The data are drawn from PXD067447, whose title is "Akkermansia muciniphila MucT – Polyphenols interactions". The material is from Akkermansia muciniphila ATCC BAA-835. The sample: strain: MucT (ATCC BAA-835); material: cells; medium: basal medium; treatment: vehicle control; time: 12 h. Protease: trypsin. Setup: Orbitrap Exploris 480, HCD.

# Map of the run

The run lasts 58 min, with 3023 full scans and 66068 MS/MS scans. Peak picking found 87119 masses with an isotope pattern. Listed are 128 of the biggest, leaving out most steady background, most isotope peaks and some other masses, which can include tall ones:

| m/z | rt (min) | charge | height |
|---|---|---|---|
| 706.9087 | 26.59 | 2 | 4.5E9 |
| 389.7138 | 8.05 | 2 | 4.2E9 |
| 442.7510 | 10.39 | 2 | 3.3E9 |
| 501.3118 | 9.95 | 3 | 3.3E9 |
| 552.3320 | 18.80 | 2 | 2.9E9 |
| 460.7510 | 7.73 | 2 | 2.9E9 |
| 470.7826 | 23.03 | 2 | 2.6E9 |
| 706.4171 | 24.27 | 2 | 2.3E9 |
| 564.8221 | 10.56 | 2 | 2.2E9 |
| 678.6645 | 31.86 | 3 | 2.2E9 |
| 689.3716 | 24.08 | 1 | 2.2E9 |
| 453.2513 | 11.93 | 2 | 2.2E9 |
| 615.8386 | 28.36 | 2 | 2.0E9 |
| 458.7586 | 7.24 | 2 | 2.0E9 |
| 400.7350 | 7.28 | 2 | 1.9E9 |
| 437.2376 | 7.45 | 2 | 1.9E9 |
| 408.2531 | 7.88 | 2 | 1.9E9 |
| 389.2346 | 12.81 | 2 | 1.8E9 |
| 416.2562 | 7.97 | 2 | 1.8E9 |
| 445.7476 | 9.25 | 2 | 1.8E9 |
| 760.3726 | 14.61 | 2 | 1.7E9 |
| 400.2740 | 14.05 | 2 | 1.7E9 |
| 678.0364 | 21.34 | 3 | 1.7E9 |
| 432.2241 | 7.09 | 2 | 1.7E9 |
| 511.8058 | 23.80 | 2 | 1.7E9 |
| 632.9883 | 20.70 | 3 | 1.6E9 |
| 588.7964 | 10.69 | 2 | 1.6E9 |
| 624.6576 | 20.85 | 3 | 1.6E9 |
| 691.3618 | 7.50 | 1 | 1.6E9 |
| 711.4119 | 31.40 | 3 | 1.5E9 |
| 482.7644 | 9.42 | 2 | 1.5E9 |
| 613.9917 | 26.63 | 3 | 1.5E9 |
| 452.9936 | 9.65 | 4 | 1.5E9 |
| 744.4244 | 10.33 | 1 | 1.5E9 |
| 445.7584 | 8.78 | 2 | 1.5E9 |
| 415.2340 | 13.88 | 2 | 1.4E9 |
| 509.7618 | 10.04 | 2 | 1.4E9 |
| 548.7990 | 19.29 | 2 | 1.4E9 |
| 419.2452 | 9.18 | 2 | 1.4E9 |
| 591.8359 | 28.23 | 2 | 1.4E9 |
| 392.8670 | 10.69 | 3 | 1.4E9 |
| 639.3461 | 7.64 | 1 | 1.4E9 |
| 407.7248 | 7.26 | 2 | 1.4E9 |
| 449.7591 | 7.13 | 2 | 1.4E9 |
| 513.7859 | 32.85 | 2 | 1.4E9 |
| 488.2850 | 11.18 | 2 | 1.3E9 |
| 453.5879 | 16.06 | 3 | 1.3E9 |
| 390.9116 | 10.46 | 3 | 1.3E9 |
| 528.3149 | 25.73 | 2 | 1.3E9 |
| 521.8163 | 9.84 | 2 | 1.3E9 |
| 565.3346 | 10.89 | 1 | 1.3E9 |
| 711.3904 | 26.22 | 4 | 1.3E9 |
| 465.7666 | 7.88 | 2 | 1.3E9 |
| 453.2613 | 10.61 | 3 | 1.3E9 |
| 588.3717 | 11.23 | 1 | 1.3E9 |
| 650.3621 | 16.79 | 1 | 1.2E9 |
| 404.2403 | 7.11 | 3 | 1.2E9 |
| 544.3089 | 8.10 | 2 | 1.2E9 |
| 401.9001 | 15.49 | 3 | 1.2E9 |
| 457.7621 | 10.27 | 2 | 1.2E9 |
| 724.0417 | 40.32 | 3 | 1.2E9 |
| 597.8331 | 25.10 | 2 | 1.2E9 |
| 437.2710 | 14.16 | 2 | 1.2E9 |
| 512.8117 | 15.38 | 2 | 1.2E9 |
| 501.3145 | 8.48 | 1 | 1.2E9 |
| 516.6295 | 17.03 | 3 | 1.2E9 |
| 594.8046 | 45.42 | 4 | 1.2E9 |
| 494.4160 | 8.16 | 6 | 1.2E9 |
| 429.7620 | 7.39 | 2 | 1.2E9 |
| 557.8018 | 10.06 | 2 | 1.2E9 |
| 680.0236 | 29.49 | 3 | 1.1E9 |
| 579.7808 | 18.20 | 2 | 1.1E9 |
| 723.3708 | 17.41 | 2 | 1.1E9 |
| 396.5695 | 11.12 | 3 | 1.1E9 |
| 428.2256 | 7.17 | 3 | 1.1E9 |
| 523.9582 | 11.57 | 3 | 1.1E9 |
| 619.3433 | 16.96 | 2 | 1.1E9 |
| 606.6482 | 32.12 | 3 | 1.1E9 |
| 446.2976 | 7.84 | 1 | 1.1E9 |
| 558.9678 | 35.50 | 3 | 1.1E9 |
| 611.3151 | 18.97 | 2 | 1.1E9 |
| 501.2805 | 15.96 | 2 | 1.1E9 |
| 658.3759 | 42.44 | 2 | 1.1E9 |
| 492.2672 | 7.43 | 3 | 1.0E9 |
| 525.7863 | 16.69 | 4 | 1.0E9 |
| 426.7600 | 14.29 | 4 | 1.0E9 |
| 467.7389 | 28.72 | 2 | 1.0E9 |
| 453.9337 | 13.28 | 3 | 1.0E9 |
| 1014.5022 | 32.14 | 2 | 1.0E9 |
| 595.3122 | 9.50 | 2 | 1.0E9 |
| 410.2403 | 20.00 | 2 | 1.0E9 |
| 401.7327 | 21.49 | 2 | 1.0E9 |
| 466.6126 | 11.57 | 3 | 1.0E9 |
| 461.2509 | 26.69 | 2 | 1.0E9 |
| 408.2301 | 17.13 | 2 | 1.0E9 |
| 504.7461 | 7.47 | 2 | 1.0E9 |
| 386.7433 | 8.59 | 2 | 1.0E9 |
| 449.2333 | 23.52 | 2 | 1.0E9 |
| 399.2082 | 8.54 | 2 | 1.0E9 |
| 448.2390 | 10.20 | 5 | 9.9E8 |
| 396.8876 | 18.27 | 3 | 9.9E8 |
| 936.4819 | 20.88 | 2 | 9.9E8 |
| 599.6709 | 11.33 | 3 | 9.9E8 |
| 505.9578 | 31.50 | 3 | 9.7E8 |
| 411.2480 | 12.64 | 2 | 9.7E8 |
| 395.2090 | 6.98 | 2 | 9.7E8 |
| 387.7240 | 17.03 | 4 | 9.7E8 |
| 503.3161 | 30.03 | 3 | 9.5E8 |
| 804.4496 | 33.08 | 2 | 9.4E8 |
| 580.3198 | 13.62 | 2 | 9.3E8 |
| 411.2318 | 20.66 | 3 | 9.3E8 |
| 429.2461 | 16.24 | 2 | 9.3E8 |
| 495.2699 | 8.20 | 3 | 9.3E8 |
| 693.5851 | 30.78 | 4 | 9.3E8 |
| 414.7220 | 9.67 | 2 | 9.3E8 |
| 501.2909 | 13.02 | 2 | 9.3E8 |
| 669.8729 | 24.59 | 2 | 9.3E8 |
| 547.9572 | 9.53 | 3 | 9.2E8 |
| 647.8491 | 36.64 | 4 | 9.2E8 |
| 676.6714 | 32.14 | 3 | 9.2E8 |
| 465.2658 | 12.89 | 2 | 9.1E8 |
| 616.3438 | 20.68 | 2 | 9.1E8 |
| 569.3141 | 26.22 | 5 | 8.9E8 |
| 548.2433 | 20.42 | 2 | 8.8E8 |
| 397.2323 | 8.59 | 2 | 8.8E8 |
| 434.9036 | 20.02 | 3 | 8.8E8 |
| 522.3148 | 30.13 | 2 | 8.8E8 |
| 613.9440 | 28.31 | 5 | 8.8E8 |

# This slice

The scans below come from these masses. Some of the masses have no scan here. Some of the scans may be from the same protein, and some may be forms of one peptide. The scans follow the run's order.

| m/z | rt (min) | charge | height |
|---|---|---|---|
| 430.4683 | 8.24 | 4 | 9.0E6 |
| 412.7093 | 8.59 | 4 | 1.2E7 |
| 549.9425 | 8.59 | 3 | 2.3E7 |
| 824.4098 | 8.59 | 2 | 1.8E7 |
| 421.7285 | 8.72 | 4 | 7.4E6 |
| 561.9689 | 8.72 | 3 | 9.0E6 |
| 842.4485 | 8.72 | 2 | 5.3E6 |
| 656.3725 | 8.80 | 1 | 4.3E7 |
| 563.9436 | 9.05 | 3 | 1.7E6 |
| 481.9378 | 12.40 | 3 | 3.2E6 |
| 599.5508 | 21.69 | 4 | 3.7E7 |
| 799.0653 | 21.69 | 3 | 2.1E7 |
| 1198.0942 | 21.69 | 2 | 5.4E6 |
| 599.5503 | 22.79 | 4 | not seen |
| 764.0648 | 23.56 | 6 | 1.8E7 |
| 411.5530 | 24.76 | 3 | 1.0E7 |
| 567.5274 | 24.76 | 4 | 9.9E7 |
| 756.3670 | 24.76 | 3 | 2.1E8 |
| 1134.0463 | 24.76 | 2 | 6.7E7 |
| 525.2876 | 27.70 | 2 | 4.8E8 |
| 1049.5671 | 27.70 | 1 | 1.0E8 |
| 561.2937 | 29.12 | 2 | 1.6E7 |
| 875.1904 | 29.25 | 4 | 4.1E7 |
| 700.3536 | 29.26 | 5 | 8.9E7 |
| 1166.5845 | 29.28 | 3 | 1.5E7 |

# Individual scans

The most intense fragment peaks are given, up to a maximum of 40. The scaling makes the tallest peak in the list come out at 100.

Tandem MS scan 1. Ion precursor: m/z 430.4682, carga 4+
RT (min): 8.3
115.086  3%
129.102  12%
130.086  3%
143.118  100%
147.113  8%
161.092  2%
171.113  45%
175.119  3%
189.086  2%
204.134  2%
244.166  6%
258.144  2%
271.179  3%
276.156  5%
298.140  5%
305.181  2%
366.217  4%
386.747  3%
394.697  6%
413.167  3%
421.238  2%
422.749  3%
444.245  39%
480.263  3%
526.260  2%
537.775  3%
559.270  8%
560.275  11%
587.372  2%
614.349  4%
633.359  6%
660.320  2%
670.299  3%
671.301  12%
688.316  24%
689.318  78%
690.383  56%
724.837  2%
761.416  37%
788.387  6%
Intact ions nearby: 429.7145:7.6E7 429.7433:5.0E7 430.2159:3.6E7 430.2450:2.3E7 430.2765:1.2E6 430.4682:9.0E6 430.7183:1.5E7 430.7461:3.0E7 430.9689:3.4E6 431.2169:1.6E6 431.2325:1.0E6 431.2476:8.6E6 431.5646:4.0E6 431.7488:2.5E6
Fragment matches: 147.113 [y_1 +K], 204.134 [y_2 +G], 305.181 [y_3 +T], 422.749 [y_9++], 480.263 [y_10++ +D], 537.775 [y_11++ +D], 660.320 [y_13++ +AC[+71.0371]], 724.837 [y_14++ +E], 526.260 [y_15+++ +K], 271.179 [b_3 +AAK], 129.102 [y_1-H2O], 130.086 [y_1-NH3], 614.349 [y_7-NH3], 115.086 [a_2]
Candidates, best first:
1. AAKEAC[+71.0371]DDGRGVAVTGK: 40%
Protein: succinate dehydrogenase (Amuc_0985, B2UQS9), if the peptide is right

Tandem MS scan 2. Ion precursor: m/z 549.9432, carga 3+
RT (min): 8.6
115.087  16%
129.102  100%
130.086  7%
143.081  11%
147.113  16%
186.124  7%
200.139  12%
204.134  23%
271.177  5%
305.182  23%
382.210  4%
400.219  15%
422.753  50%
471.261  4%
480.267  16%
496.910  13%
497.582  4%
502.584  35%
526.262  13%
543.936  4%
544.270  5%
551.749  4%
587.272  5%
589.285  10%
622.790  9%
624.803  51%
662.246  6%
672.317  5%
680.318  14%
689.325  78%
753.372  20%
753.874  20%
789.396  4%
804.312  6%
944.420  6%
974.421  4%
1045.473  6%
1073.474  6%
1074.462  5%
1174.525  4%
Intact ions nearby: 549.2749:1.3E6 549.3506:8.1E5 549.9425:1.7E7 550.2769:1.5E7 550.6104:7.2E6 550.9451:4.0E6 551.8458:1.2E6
Fragment matches: 147.113 [y_1 +K], 204.134 [y_2 +G], 305.182 [y_3 +T], 422.753 [y_9++], 480.267 [y_10++ +D], 589.285 [y_12++ +CD], 624.803 [y_13++ +A], 689.325 [y_14++ +E], 753.372 [y_15++ +K], 502.584 [y_15+++], 526.262 [y_16+++ +A], 143.081 [b_2 +AA], 271.177 [b_3 +K], 400.219 [b_4 +E], 804.312 [b_8], 1074.462 [b_11 +GRG], 587.272 [b_12++ +V], 622.790 [b_13++ +A], 672.317 [b_14++ +V], 129.102 [y_1-H2O], 130.086 [y_1-NH3], 186.124 [y_2-H2O], 680.318 [y_14-H2O++], 382.210 [b_4-H2O], 115.087 [a_2], 543.936 [precursor-H2O+++], 544.270 [precursor-NH3+++], 200.139 [int. AK], 753.874 [y_15++ M+1]
Candidates, best first:
1. AAKEACDDGRGVAVTGK: 99%
Protein: succinate dehydrogenase (Amuc_0985, B2UQS9)

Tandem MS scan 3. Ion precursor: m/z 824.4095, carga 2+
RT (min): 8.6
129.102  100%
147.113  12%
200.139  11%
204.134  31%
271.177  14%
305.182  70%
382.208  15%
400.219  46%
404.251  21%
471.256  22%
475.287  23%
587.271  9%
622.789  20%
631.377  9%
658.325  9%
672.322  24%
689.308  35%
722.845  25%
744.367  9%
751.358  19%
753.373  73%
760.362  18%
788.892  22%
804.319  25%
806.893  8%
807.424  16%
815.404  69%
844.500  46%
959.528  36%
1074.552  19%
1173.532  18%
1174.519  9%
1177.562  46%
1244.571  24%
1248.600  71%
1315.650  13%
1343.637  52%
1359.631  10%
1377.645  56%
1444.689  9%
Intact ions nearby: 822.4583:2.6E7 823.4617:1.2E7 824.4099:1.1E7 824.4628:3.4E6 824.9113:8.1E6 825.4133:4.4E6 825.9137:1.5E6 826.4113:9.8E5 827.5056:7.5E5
Same neutral mass as scan 2, at another charge and at about the same time. Shared peaks include scan 2's b_8, b_12++, b_13++, b_14++, y_1, y_2, y_3 and y_15++.
Fragment matches: 147.113 [y_1 +K], 204.134 [y_2 +G], 305.182 [y_3 +T], 404.251 [y_4 +V], 475.287 [y_5 +A], 631.377 [y_7 +GV], 844.500 [y_9 +GR], 959.528 [y_10 +D], 1074.552 [y_11 +D], 1177.562 [y_12 +C], 1248.600 [y_13 +A], 1377.645 [y_14 +E], 753.373 [y_15++ +K], 788.892 [y_16++ +A], 271.177 [b_3 +AAK], 400.219 [b_4 +E], 471.256 [b_5 +A], 804.319 [b_8 +CDD], 1173.532 [b_12], 587.271 [b_12++], 1244.571 [b_13 +A], 622.789 [b_13++], 1343.637 [b_14 +V], 672.322 [b_14++], 1444.689 [b_15 +T], 722.845 [b_15++], 751.358 [b_16++ +G], 129.102 [y_1-H2O], 1359.631 [y_14-H2O], 744.367 [y_15-H2O++], 382.208 [b_4-H2O], 1315.650 [a_14], 815.404 [precursor-H2O++], 200.139 [int. AK]
Candidates, best first:
1. AAKEACDDGRGVAVTGK: 99%
Protein: succinate dehydrogenase (Amuc_0985, B2UQS9)

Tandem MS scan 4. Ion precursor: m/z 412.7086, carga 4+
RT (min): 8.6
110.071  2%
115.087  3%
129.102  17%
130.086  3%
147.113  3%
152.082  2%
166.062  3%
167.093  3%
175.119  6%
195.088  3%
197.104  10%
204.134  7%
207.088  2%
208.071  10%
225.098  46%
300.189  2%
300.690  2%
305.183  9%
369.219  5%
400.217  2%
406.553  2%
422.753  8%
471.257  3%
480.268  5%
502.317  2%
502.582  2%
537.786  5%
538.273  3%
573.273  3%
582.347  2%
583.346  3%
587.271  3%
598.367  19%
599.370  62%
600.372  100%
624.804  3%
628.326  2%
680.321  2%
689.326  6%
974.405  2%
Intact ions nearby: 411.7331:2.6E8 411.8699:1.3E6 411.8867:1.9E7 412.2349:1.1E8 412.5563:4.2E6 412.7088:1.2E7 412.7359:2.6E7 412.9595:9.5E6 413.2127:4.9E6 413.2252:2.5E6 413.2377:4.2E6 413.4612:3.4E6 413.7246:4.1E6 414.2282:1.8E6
Same neutral mass as scan 3, in a different charge state and at about the same time. The peaks in common include scan 3's b_4, b_5, b_12++, y_1, y_2 and y_3.
Fragment matches: 147.113 [y_1 +K], 204.134 [y_2 +G], 305.183 [y_3 +T], 422.753 [y_9++], 480.268 [y_10++ +D], 537.786 [y_11++ +D], 624.804 [y_13++ +AC], 689.326 [y_14++ +E], 502.582 [y_15+++ +K], 400.217 [b_4], 471.257 [b_5 +A], 587.271 [b_12++], 129.102 [y_1-H2O], 130.086 [y_1-NH3], 680.321 [y_14-H2O++], 115.087 [a_2]
Candidates, best first:
1. AAKEACDDGRGVAVTGK: 99%
Protein: succinate dehydrogenase (Amuc_0985, B2UQS9)

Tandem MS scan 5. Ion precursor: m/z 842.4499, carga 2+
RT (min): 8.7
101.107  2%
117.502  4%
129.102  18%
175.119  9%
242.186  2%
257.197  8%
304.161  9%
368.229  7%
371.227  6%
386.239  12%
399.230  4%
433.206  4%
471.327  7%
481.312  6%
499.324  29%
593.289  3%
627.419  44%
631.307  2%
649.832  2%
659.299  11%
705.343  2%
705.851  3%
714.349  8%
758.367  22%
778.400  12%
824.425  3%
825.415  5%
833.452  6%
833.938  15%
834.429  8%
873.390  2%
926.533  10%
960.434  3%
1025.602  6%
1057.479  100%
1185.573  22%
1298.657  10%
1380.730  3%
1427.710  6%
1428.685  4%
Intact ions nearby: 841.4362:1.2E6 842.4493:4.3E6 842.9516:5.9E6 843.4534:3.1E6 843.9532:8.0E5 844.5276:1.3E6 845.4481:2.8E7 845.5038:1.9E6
Fragment matches: 175.119 [y_1 +R], 304.161 [y_2 +E], 433.206 [y_3 +E], 659.299 [y_5 +PE], 758.367 [y_6 +V], 873.390 [y_7 +D], 960.434 [y_8 +S], 1057.479 [y_9 +P], 1185.573 [y_10 +K], 593.289 [y_10++], 1298.657 [y_11 +I], 649.832 [y_11++], 1427.710 [y_12 +E], 714.349 [y_12++], 778.400 [y_13++ +K], 257.197 [b_2 +KK], 386.239 [b_3 +E], 499.324 [b_4 +I], 627.419 [b_5 +K], 926.533 [b_8 +PSD], 1025.602 [b_9 +V], 1380.730 [b_12 +PEE], 705.343 [y_12-H2O++], 368.229 [b_3-H2O], 481.312 [b_4-H2O], 101.107 [a_1], 471.327 [a_4], 833.938 [precursor-NH3++], 242.186 [int. IK], 371.227 [int. KEI], 705.851 [y_12-H2O++ M+1]
Candidates, best first:
1. KKEIKPSDVPEEER: 99%
Protein: succinate dehydrogenase (Amuc_0985, B2UQS9)

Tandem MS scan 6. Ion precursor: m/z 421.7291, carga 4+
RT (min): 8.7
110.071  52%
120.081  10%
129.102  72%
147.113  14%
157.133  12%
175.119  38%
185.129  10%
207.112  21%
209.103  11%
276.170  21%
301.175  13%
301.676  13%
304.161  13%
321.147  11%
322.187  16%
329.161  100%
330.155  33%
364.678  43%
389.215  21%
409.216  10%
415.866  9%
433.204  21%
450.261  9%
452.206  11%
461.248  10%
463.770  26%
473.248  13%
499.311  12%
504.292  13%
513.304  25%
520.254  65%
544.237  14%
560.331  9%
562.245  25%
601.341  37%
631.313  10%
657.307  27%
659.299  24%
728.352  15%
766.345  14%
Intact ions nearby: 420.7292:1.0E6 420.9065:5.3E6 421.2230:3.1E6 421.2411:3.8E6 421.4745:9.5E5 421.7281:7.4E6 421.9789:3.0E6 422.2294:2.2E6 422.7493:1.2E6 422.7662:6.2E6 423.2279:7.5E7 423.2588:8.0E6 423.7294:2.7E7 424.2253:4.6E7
Same neutral mass as scan 5, at another charge and at about the same time. Recurring here: that scan's y_1, y_2, y_3 and y_5.
Fragment matches: 175.119 [y_1 +R], 304.161 [y_2 +E], 433.204 [y_3 +E], 562.245 [y_4 +E], 659.299 [y_5 +P], 330.155 [y_5++], 129.102 [b_2++ +KK], 463.770 [b_8++], 513.304 [b_9++ +V], 544.237 [y_4-H2O], 321.147 [y_5-H2O++], 504.292 [b_9-H2O++]
Candidates, best first:
1. KKEIKPSDVPEEER: 99%
Protein: succinate dehydrogenase (Amuc_0985, B2UQS9)

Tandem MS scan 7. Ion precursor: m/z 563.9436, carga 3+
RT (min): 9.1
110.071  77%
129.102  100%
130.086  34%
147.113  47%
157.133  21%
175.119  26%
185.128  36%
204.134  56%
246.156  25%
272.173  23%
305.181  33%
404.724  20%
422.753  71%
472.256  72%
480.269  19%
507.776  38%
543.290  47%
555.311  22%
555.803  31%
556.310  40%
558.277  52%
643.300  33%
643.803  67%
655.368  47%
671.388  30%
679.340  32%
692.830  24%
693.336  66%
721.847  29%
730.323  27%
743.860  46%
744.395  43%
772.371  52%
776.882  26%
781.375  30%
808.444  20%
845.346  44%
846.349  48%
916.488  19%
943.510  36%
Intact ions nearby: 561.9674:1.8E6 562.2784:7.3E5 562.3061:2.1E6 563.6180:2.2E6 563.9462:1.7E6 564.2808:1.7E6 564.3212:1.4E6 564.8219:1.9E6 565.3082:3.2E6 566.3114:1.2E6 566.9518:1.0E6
Compared with scan 2, the neutral mass is about 42.00 Da heavier. Shared peaks include scan 2's y_1, y_2, y_3, y_9++ and y_10++. Shifted by that mass, divided by the ion's charge: that scan's b_13++ to 643.803.
Fragment matches: 147.113 [y_1 +K], 204.134 [y_2 +G], 305.181 [y_3 +T], 422.753 [y_9++], 480.269 [y_10++ +D], 643.803 [b_13++], 693.336 [b_14++ +V], 743.860 [b_15++ +T], 772.371 [b_16++ +G], 129.102 [y_1-H2O], 130.086 [y_1-NH3], 558.277 [precursor-NH3+++]
Candidates, best first:
1. [+42.0106]-AAKEACDDGRGVAVTGK: 55%
2. AAK[+42.0106]EACDDGRGVAVTGK: 20%
The peaks do not settle the modification site.
Protein: succinate dehydrogenase (Amuc_0985, B2UQS9), if the peptide is right

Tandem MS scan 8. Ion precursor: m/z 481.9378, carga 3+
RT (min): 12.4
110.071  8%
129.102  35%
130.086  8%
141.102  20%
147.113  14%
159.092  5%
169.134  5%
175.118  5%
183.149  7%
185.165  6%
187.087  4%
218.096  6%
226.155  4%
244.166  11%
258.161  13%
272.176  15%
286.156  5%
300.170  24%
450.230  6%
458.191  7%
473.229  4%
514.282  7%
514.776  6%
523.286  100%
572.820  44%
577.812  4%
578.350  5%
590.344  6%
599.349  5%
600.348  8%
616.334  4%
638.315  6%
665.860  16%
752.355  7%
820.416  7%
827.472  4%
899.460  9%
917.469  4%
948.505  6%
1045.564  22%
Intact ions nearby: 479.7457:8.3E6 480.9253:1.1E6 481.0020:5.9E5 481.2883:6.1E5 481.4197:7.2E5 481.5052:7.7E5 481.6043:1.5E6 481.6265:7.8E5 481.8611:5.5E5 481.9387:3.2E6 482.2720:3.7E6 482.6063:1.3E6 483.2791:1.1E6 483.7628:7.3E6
Fragment matches: 147.113 [y_1 +K], 820.416 [y_7], 948.505 [y_8 +K], 1045.564 [y_9 +P], 523.286 [y_9++], 572.820 [y_10++ +V], 665.860 [y_11++ +W], 300.170 [b_2 +IW], 129.102 [y_1-H2O], 130.086 [y_1-NH3], 514.282 [y_9-H2O++], 514.776 [y_9-NH3++], 272.176 [a_2], 226.155 [int. PK], 258.161 [int. WV-CO], 286.156 [int. WV], 159.092 [immonium W]
Candidates, best first:
1. IWVPKSRETAEK: 99%
Protein: succinate dehydrogenase (Amuc_0985, B2UQS9)

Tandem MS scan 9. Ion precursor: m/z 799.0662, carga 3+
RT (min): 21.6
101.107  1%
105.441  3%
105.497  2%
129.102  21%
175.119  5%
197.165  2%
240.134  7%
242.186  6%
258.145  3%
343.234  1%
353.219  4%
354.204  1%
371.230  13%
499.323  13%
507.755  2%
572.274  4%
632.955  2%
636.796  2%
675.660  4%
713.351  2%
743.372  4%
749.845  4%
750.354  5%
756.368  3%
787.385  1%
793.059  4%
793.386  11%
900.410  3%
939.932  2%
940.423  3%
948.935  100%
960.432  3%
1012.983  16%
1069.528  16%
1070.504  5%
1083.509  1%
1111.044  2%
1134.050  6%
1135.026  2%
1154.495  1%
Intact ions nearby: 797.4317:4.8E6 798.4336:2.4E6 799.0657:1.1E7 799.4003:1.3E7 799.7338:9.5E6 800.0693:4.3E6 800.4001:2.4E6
Fragment matches: 175.119 [y_1 +R], 743.372 [y_5], 507.755 [y_7++ +RD], 572.274 [y_8++ +E], 636.796 [y_9++ +E], 749.845 [y_11++ +PE], 900.410 [y_14++ +SDV], 948.935 [y_15++ +P], 1012.983 [y_16++ +K], 675.660 [y_16+++], 1069.528 [y_17++ +I], 713.351 [y_17+++], 1134.050 [y_18++ +E], 756.368 [y_18+++], 258.145 [b_2 +KE], 371.230 [b_3 +I], 499.323 [b_4 +K], 1111.044 [b_18++], 939.932 [y_15-H2O++], 940.423 [y_15-NH3++], 240.134 [b_2-H2O], 353.219 [b_3-H2O], 354.204 [b_3-NH3], 101.107 [a_1], 343.234 [a_3], 793.059 [precursor-H2O+++], 793.386 [precursor-NH3+++], 242.186 [int. IK]
Candidates, best first:
1. KEIKPSDVPEEERDYYLER: 99%
Protein: succinate dehydrogenase (Amuc_0985, B2UQS9)

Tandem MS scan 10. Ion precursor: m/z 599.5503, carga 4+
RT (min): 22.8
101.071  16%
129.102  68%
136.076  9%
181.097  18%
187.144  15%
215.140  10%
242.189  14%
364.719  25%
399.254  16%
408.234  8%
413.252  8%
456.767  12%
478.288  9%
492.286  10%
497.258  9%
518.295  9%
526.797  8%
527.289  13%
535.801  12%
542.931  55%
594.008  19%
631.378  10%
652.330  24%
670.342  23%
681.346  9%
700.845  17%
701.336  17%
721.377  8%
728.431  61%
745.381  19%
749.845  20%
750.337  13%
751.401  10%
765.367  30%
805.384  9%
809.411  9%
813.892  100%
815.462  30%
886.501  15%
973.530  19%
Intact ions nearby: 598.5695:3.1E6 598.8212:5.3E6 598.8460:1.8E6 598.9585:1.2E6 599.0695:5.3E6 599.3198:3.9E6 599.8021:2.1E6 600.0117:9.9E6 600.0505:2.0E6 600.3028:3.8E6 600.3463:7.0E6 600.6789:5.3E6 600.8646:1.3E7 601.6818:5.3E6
Fragment matches: 700.845 [y_10++], 765.367 [y_11++ +E], 813.892 [y_12++ +P], 542.931 [y_12+++], 670.342 [b_6], 129.102 [y_1-H2O], 805.384 [y_12-NH3++], 652.330 [b_6-H2O], 751.401 [b_7-H2O], 215.140 [a_2], 136.076 [immonium Y]
Candidates, best first:
1. EIKPSDVPEEERDYYLERK: 60%
Protein: succinate dehydrogenase (Amuc_0985, B2UQS9), if the peptide is right
Probably co-isolated: LRDKLGAASASPLETLR, 3+, precursor 600.01. Ions: 518.295 [y_4], 631.378 [y_5], 728.431 [y_6], 815.462 [y_7], 886.501 [y_8], 973.530 [y_9]

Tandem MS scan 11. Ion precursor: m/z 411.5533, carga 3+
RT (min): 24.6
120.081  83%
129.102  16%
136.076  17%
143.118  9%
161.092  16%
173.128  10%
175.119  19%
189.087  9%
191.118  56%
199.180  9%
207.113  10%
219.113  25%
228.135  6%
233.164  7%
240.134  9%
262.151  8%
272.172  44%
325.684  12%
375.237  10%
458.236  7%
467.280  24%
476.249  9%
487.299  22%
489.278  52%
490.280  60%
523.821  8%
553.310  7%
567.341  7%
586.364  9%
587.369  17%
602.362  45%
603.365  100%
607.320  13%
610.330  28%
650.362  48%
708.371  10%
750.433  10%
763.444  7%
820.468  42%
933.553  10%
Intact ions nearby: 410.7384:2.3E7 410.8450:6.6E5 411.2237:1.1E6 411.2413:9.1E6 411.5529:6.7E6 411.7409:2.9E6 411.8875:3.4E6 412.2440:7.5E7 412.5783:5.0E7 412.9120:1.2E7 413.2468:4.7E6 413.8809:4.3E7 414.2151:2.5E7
Fragment matches: 175.119 [y_1 +R], 272.172 [y_2 +P], 553.310 [y_5 +N[-17.0265]LA], 610.330 [y_6 +G], 476.249 [b_4], 458.236 [b_4-H2O], 120.081 [immonium F], 136.076 [immonium Y]
Candidates, best first:
1. KYPSFGN[-17.0265]LAPR: 70%
Protein: succinate dehydrogenase (Amuc_0985, B2UQS9), if the peptide is right

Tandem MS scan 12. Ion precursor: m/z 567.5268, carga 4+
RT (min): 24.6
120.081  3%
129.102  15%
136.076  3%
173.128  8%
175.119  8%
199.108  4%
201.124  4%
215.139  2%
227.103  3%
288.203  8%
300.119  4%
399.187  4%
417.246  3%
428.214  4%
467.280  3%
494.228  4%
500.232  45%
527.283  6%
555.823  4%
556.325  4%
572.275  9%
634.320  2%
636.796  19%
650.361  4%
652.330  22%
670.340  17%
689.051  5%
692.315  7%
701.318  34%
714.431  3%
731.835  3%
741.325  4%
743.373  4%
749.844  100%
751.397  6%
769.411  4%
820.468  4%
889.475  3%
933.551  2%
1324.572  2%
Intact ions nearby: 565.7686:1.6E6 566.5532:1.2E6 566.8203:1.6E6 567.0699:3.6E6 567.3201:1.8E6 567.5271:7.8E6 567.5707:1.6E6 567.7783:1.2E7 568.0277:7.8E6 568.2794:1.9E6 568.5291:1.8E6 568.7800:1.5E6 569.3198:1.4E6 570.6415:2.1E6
Compared with scan 9, this peptide measures about 128.10 Da lighter. Recurring here: that scan's y_1, y_5, y_8++, y_9++ and y_11++.
Fragment matches: 175.119 [y_1 +R], 417.246 [y_3 +LE], 743.373 [y_5 +YY], 572.275 [y_8++ +ERD], 636.796 [y_9++ +E], 701.318 [y_10++ +E], 749.844 [y_11++ +P], 500.232 [y_11+++], 670.340 [b_6], 769.411 [b_7 +V], 692.315 [y_10-H2O++], 741.325 [y_11-NH3++], 652.330 [b_6-H2O], 751.397 [b_7-H2O], 215.139 [a_2], 199.108 [int. PE-CO], 227.103 [int. PE], 300.119 [int. PSD], 399.187 [int. PSDV], 428.214 [int. KPSD], 136.076 [immonium Y]
Candidates, best first:
1. EIKPSDVPEEERDYYLER: 90%
Protein: succinate dehydrogenase (Amuc_0985, B2UQS9)

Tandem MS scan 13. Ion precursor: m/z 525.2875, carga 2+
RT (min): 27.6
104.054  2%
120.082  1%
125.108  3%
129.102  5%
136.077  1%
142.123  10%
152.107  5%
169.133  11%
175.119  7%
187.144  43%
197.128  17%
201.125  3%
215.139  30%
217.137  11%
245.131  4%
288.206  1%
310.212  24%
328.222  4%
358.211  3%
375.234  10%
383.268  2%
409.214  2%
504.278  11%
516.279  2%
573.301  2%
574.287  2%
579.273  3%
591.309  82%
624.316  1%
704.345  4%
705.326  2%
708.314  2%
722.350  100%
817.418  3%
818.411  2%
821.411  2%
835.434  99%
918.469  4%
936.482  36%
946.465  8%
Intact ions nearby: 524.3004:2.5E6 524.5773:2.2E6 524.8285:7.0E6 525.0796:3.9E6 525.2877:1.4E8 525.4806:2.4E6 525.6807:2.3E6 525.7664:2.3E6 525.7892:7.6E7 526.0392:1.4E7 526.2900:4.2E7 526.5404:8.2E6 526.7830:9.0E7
Fragment matches: 175.119 [y_1 +R], 288.206 [y_2 +L], 375.234 [y_3 +S], 504.278 [y_4 +E], 591.309 [y_5 +S], 722.350 [y_6 +M], 835.434 [y_7 +L], 936.482 [y_8 +T], 215.139 [b_2 +LT], 328.222 [b_3 +L], 358.211 [y_3-NH3], 573.301 [y_5-H2O], 574.287 [y_5-NH3], 704.345 [y_6-H2O], 705.326 [y_6-NH3], 817.418 [y_7-H2O], 818.411 [y_7-NH3], 409.214 [y_7-H2O++], 918.469 [y_8-H2O], 197.128 [b_2-H2O], 310.212 [b_3-H2O], 187.144 [a_2], 516.279 [precursor-H2O++], 201.125 [int. SL], 217.137 [int. LM-CO], 245.131 [int. LM], 104.054 [immonium M]
Candidates, best first:
1. LTLMSESLR: 99%
Protein: succinate dehydrogenase (Amuc_0985, B2UQS9)

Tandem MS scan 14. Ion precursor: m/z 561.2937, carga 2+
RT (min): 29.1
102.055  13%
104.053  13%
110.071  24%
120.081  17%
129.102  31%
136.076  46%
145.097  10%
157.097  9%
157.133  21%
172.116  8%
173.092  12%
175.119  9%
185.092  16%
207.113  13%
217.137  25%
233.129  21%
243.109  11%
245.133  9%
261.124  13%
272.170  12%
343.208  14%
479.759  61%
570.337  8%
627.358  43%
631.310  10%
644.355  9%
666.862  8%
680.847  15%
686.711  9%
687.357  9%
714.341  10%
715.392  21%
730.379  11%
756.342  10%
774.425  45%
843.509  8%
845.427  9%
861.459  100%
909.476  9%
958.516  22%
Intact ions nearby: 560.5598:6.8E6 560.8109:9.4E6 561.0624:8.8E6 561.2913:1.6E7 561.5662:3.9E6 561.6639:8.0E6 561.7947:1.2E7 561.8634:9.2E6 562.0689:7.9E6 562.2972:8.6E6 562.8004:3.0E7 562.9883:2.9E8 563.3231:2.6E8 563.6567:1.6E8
Fragment matches: 175.119 [y_1 +R], 272.170 [y_2 +P], 343.208 [y_3 +A], 570.337 [y_5 +NL], 627.358 [y_6 +G], 774.425 [y_7 +F], 861.459 [y_8 +S], 958.516 [y_9 +P], 479.759 [y_9++], 261.124 [b_2 +YP], 233.129 [a_2], 157.097 [int. PS-CO], 185.092 [int. PS], 120.081 [immonium F], 136.076 [immonium Y]
Candidates, best first:
1. YPSFGNLAPR: 99%
Protein: succinate dehydrogenase (Amuc_0985, B2UQS9)

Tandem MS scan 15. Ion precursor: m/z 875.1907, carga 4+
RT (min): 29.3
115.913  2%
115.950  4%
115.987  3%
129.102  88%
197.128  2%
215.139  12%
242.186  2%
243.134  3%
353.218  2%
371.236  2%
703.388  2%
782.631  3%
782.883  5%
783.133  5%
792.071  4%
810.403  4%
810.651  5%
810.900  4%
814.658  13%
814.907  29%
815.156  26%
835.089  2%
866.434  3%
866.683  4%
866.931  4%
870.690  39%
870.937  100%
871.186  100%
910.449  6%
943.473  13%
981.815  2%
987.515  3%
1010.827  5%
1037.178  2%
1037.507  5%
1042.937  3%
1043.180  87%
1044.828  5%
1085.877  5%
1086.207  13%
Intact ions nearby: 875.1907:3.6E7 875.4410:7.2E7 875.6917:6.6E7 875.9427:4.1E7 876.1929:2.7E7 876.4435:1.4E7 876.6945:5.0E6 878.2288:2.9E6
Fragment matches: 703.388 [y_12++], 987.515 [y_16++], 792.071 [y_19+++ +ERD], 835.089 [y_20+++ +E], 910.449 [y_22+++ +PE], 943.473 [y_23+++ +V], 981.815 [y_24+++ +D], 1010.827 [y_25+++ +S], 1043.180 [y_26+++ +P], 782.631 [y_26++++], 1085.877 [y_27+++ +K], 814.658 [y_27++++], 243.134 [b_2 +EI], 353.218 [b_3-H2O], 215.139 [a_2], 870.690 [precursor-H2O++++], 870.937 [precursor-NH3++++], 197.128 [int. VP], 242.186 [int. IK], 782.883 [y_26++++ M+1], 783.133 [y_26++++ M+2], 814.907 [y_27++++ M+1], 815.156 [y_27++++ M+2], 871.186 [precursor-NH3++++ M+1], 1086.207 [y_27+++ M+1]
Candidates, best first:
1. EIKPSDVPEEERDYYLERKYPSFGNLAPR: 90%
Protein: succinate dehydrogenase (Amuc_0985, B2UQS9)

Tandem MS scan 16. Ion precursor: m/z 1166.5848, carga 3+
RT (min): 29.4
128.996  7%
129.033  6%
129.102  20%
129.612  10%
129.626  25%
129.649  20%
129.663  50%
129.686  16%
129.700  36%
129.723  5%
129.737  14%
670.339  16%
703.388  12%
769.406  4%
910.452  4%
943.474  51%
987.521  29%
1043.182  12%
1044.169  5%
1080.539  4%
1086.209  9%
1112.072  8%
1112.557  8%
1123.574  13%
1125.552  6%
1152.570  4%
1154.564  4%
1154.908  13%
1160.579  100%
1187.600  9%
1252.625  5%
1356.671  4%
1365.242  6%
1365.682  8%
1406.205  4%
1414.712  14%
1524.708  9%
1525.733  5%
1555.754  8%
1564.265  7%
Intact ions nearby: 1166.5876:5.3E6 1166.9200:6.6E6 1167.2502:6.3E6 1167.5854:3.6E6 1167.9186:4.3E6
Same neutral mass as scan 15, in a different charge state and at about the same time. Recurring here: that scan's y_12++, y_16++ and y_26+++.
Fragment matches: 703.388 [y_12++], 987.521 [y_16++], 1187.600 [y_19++ +ERD], 1414.712 [y_23++], 1564.265 [y_26++ +PSD], 1043.182 [y_26+++], 1123.574 [y_28+++ +IK], 670.339 [b_6], 769.406 [b_7 +V], 1524.708 [b_13], 1356.671 [y_22-NH3++], 1406.205 [y_23-NH3++], 1555.754 [y_26-NH3++], 1160.579 [precursor-H2O+++]
Candidates, best first:
1. EIKPSDVPEEERDYYLERKYPSFGNLAPR: 60%
Protein: succinate dehydrogenase (Amuc_0985, B2UQS9), if the peptide is right

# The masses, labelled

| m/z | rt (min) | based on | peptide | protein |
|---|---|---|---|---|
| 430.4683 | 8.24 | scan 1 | AAKEAC[+71.0371]DDGRGVAVTGK (only a guess) | succinate dehydrogenase (B2UQS9), if the peptide is right |
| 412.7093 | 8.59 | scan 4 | AAKEACDDGRGVAVTGK | succinate dehydrogenase (B2UQS9) |
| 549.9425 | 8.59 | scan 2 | AAKEACDDGRGVAVTGK | succinate dehydrogenase (B2UQS9) |
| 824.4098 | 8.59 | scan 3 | AAKEACDDGRGVAVTGK | succinate dehydrogenase (B2UQS9) |
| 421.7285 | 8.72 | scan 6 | KKEIKPSDVPEEER | succinate dehydrogenase (B2UQS9) |
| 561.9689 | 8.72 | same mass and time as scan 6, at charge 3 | KKEIKPSDVPEEER | succinate dehydrogenase (B2UQS9) |
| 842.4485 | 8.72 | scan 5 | KKEIKPSDVPEEER | succinate dehydrogenase (B2UQS9) |
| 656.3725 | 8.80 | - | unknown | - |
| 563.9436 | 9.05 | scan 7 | [+42.0106]-AAKEACDDGRGVAVTGK (uncertain) | succinate dehydrogenase (B2UQS9), if the peptide is right |
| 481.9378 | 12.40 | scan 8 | IWVPKSRETAEK | succinate dehydrogenase (B2UQS9) |
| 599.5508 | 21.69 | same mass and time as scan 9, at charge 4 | KEIKPSDVPEEERDYYLER | succinate dehydrogenase (B2UQS9) |
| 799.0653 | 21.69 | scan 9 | KEIKPSDVPEEERDYYLER | succinate dehydrogenase (B2UQS9) |
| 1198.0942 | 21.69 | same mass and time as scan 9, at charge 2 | KEIKPSDVPEEERDYYLER | succinate dehydrogenase (B2UQS9) |
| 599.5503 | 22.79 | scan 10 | EIKPSDVPEEERDYYLERK (uncertain) | succinate dehydrogenase (B2UQS9), if the peptide is right |
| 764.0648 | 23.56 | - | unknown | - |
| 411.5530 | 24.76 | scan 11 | KYPSFGN[-17.0265]LAPR (uncertain) | succinate dehydrogenase (B2UQS9), if the peptide is right |
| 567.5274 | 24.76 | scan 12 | EIKPSDVPEEERDYYLER | succinate dehydrogenase (B2UQS9) |
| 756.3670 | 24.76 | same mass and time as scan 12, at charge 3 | EIKPSDVPEEERDYYLER | succinate dehydrogenase (B2UQS9) |
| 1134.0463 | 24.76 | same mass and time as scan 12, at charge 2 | EIKPSDVPEEERDYYLER | succinate dehydrogenase (B2UQS9) |
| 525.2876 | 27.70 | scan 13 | LTLMSESLR | succinate dehydrogenase (B2UQS9) |
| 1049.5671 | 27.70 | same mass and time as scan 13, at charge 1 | LTLMSESLR | succinate dehydrogenase (B2UQS9) |
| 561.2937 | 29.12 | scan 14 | YPSFGNLAPR | succinate dehydrogenase (B2UQS9) |
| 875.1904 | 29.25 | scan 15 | EIKPSDVPEEERDYYLERKYPSFGNLAPR | succinate dehydrogenase (B2UQS9) |
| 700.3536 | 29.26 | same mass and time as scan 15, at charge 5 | EIKPSDVPEEERDYYLERKYPSFGNLAPR | succinate dehydrogenase (B2UQS9) |
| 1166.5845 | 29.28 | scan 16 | EIKPSDVPEEERDYYLERKYPSFGNLAPR (uncertain) | succinate dehydrogenase (B2UQS9), if the peptide is right |

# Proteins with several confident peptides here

- Scans 2, 3, 4, 5, 6, 8, 9, 12, 13, 14 and 15: 8 peptides of succinate dehydrogenase (Amuc_0985, B2UQS9). These scans cover residues 288-296, 301-312, 315-345 and 351-367 of its 652 residues. Scans 1, 7, 10, 11 and 16 may belong here too.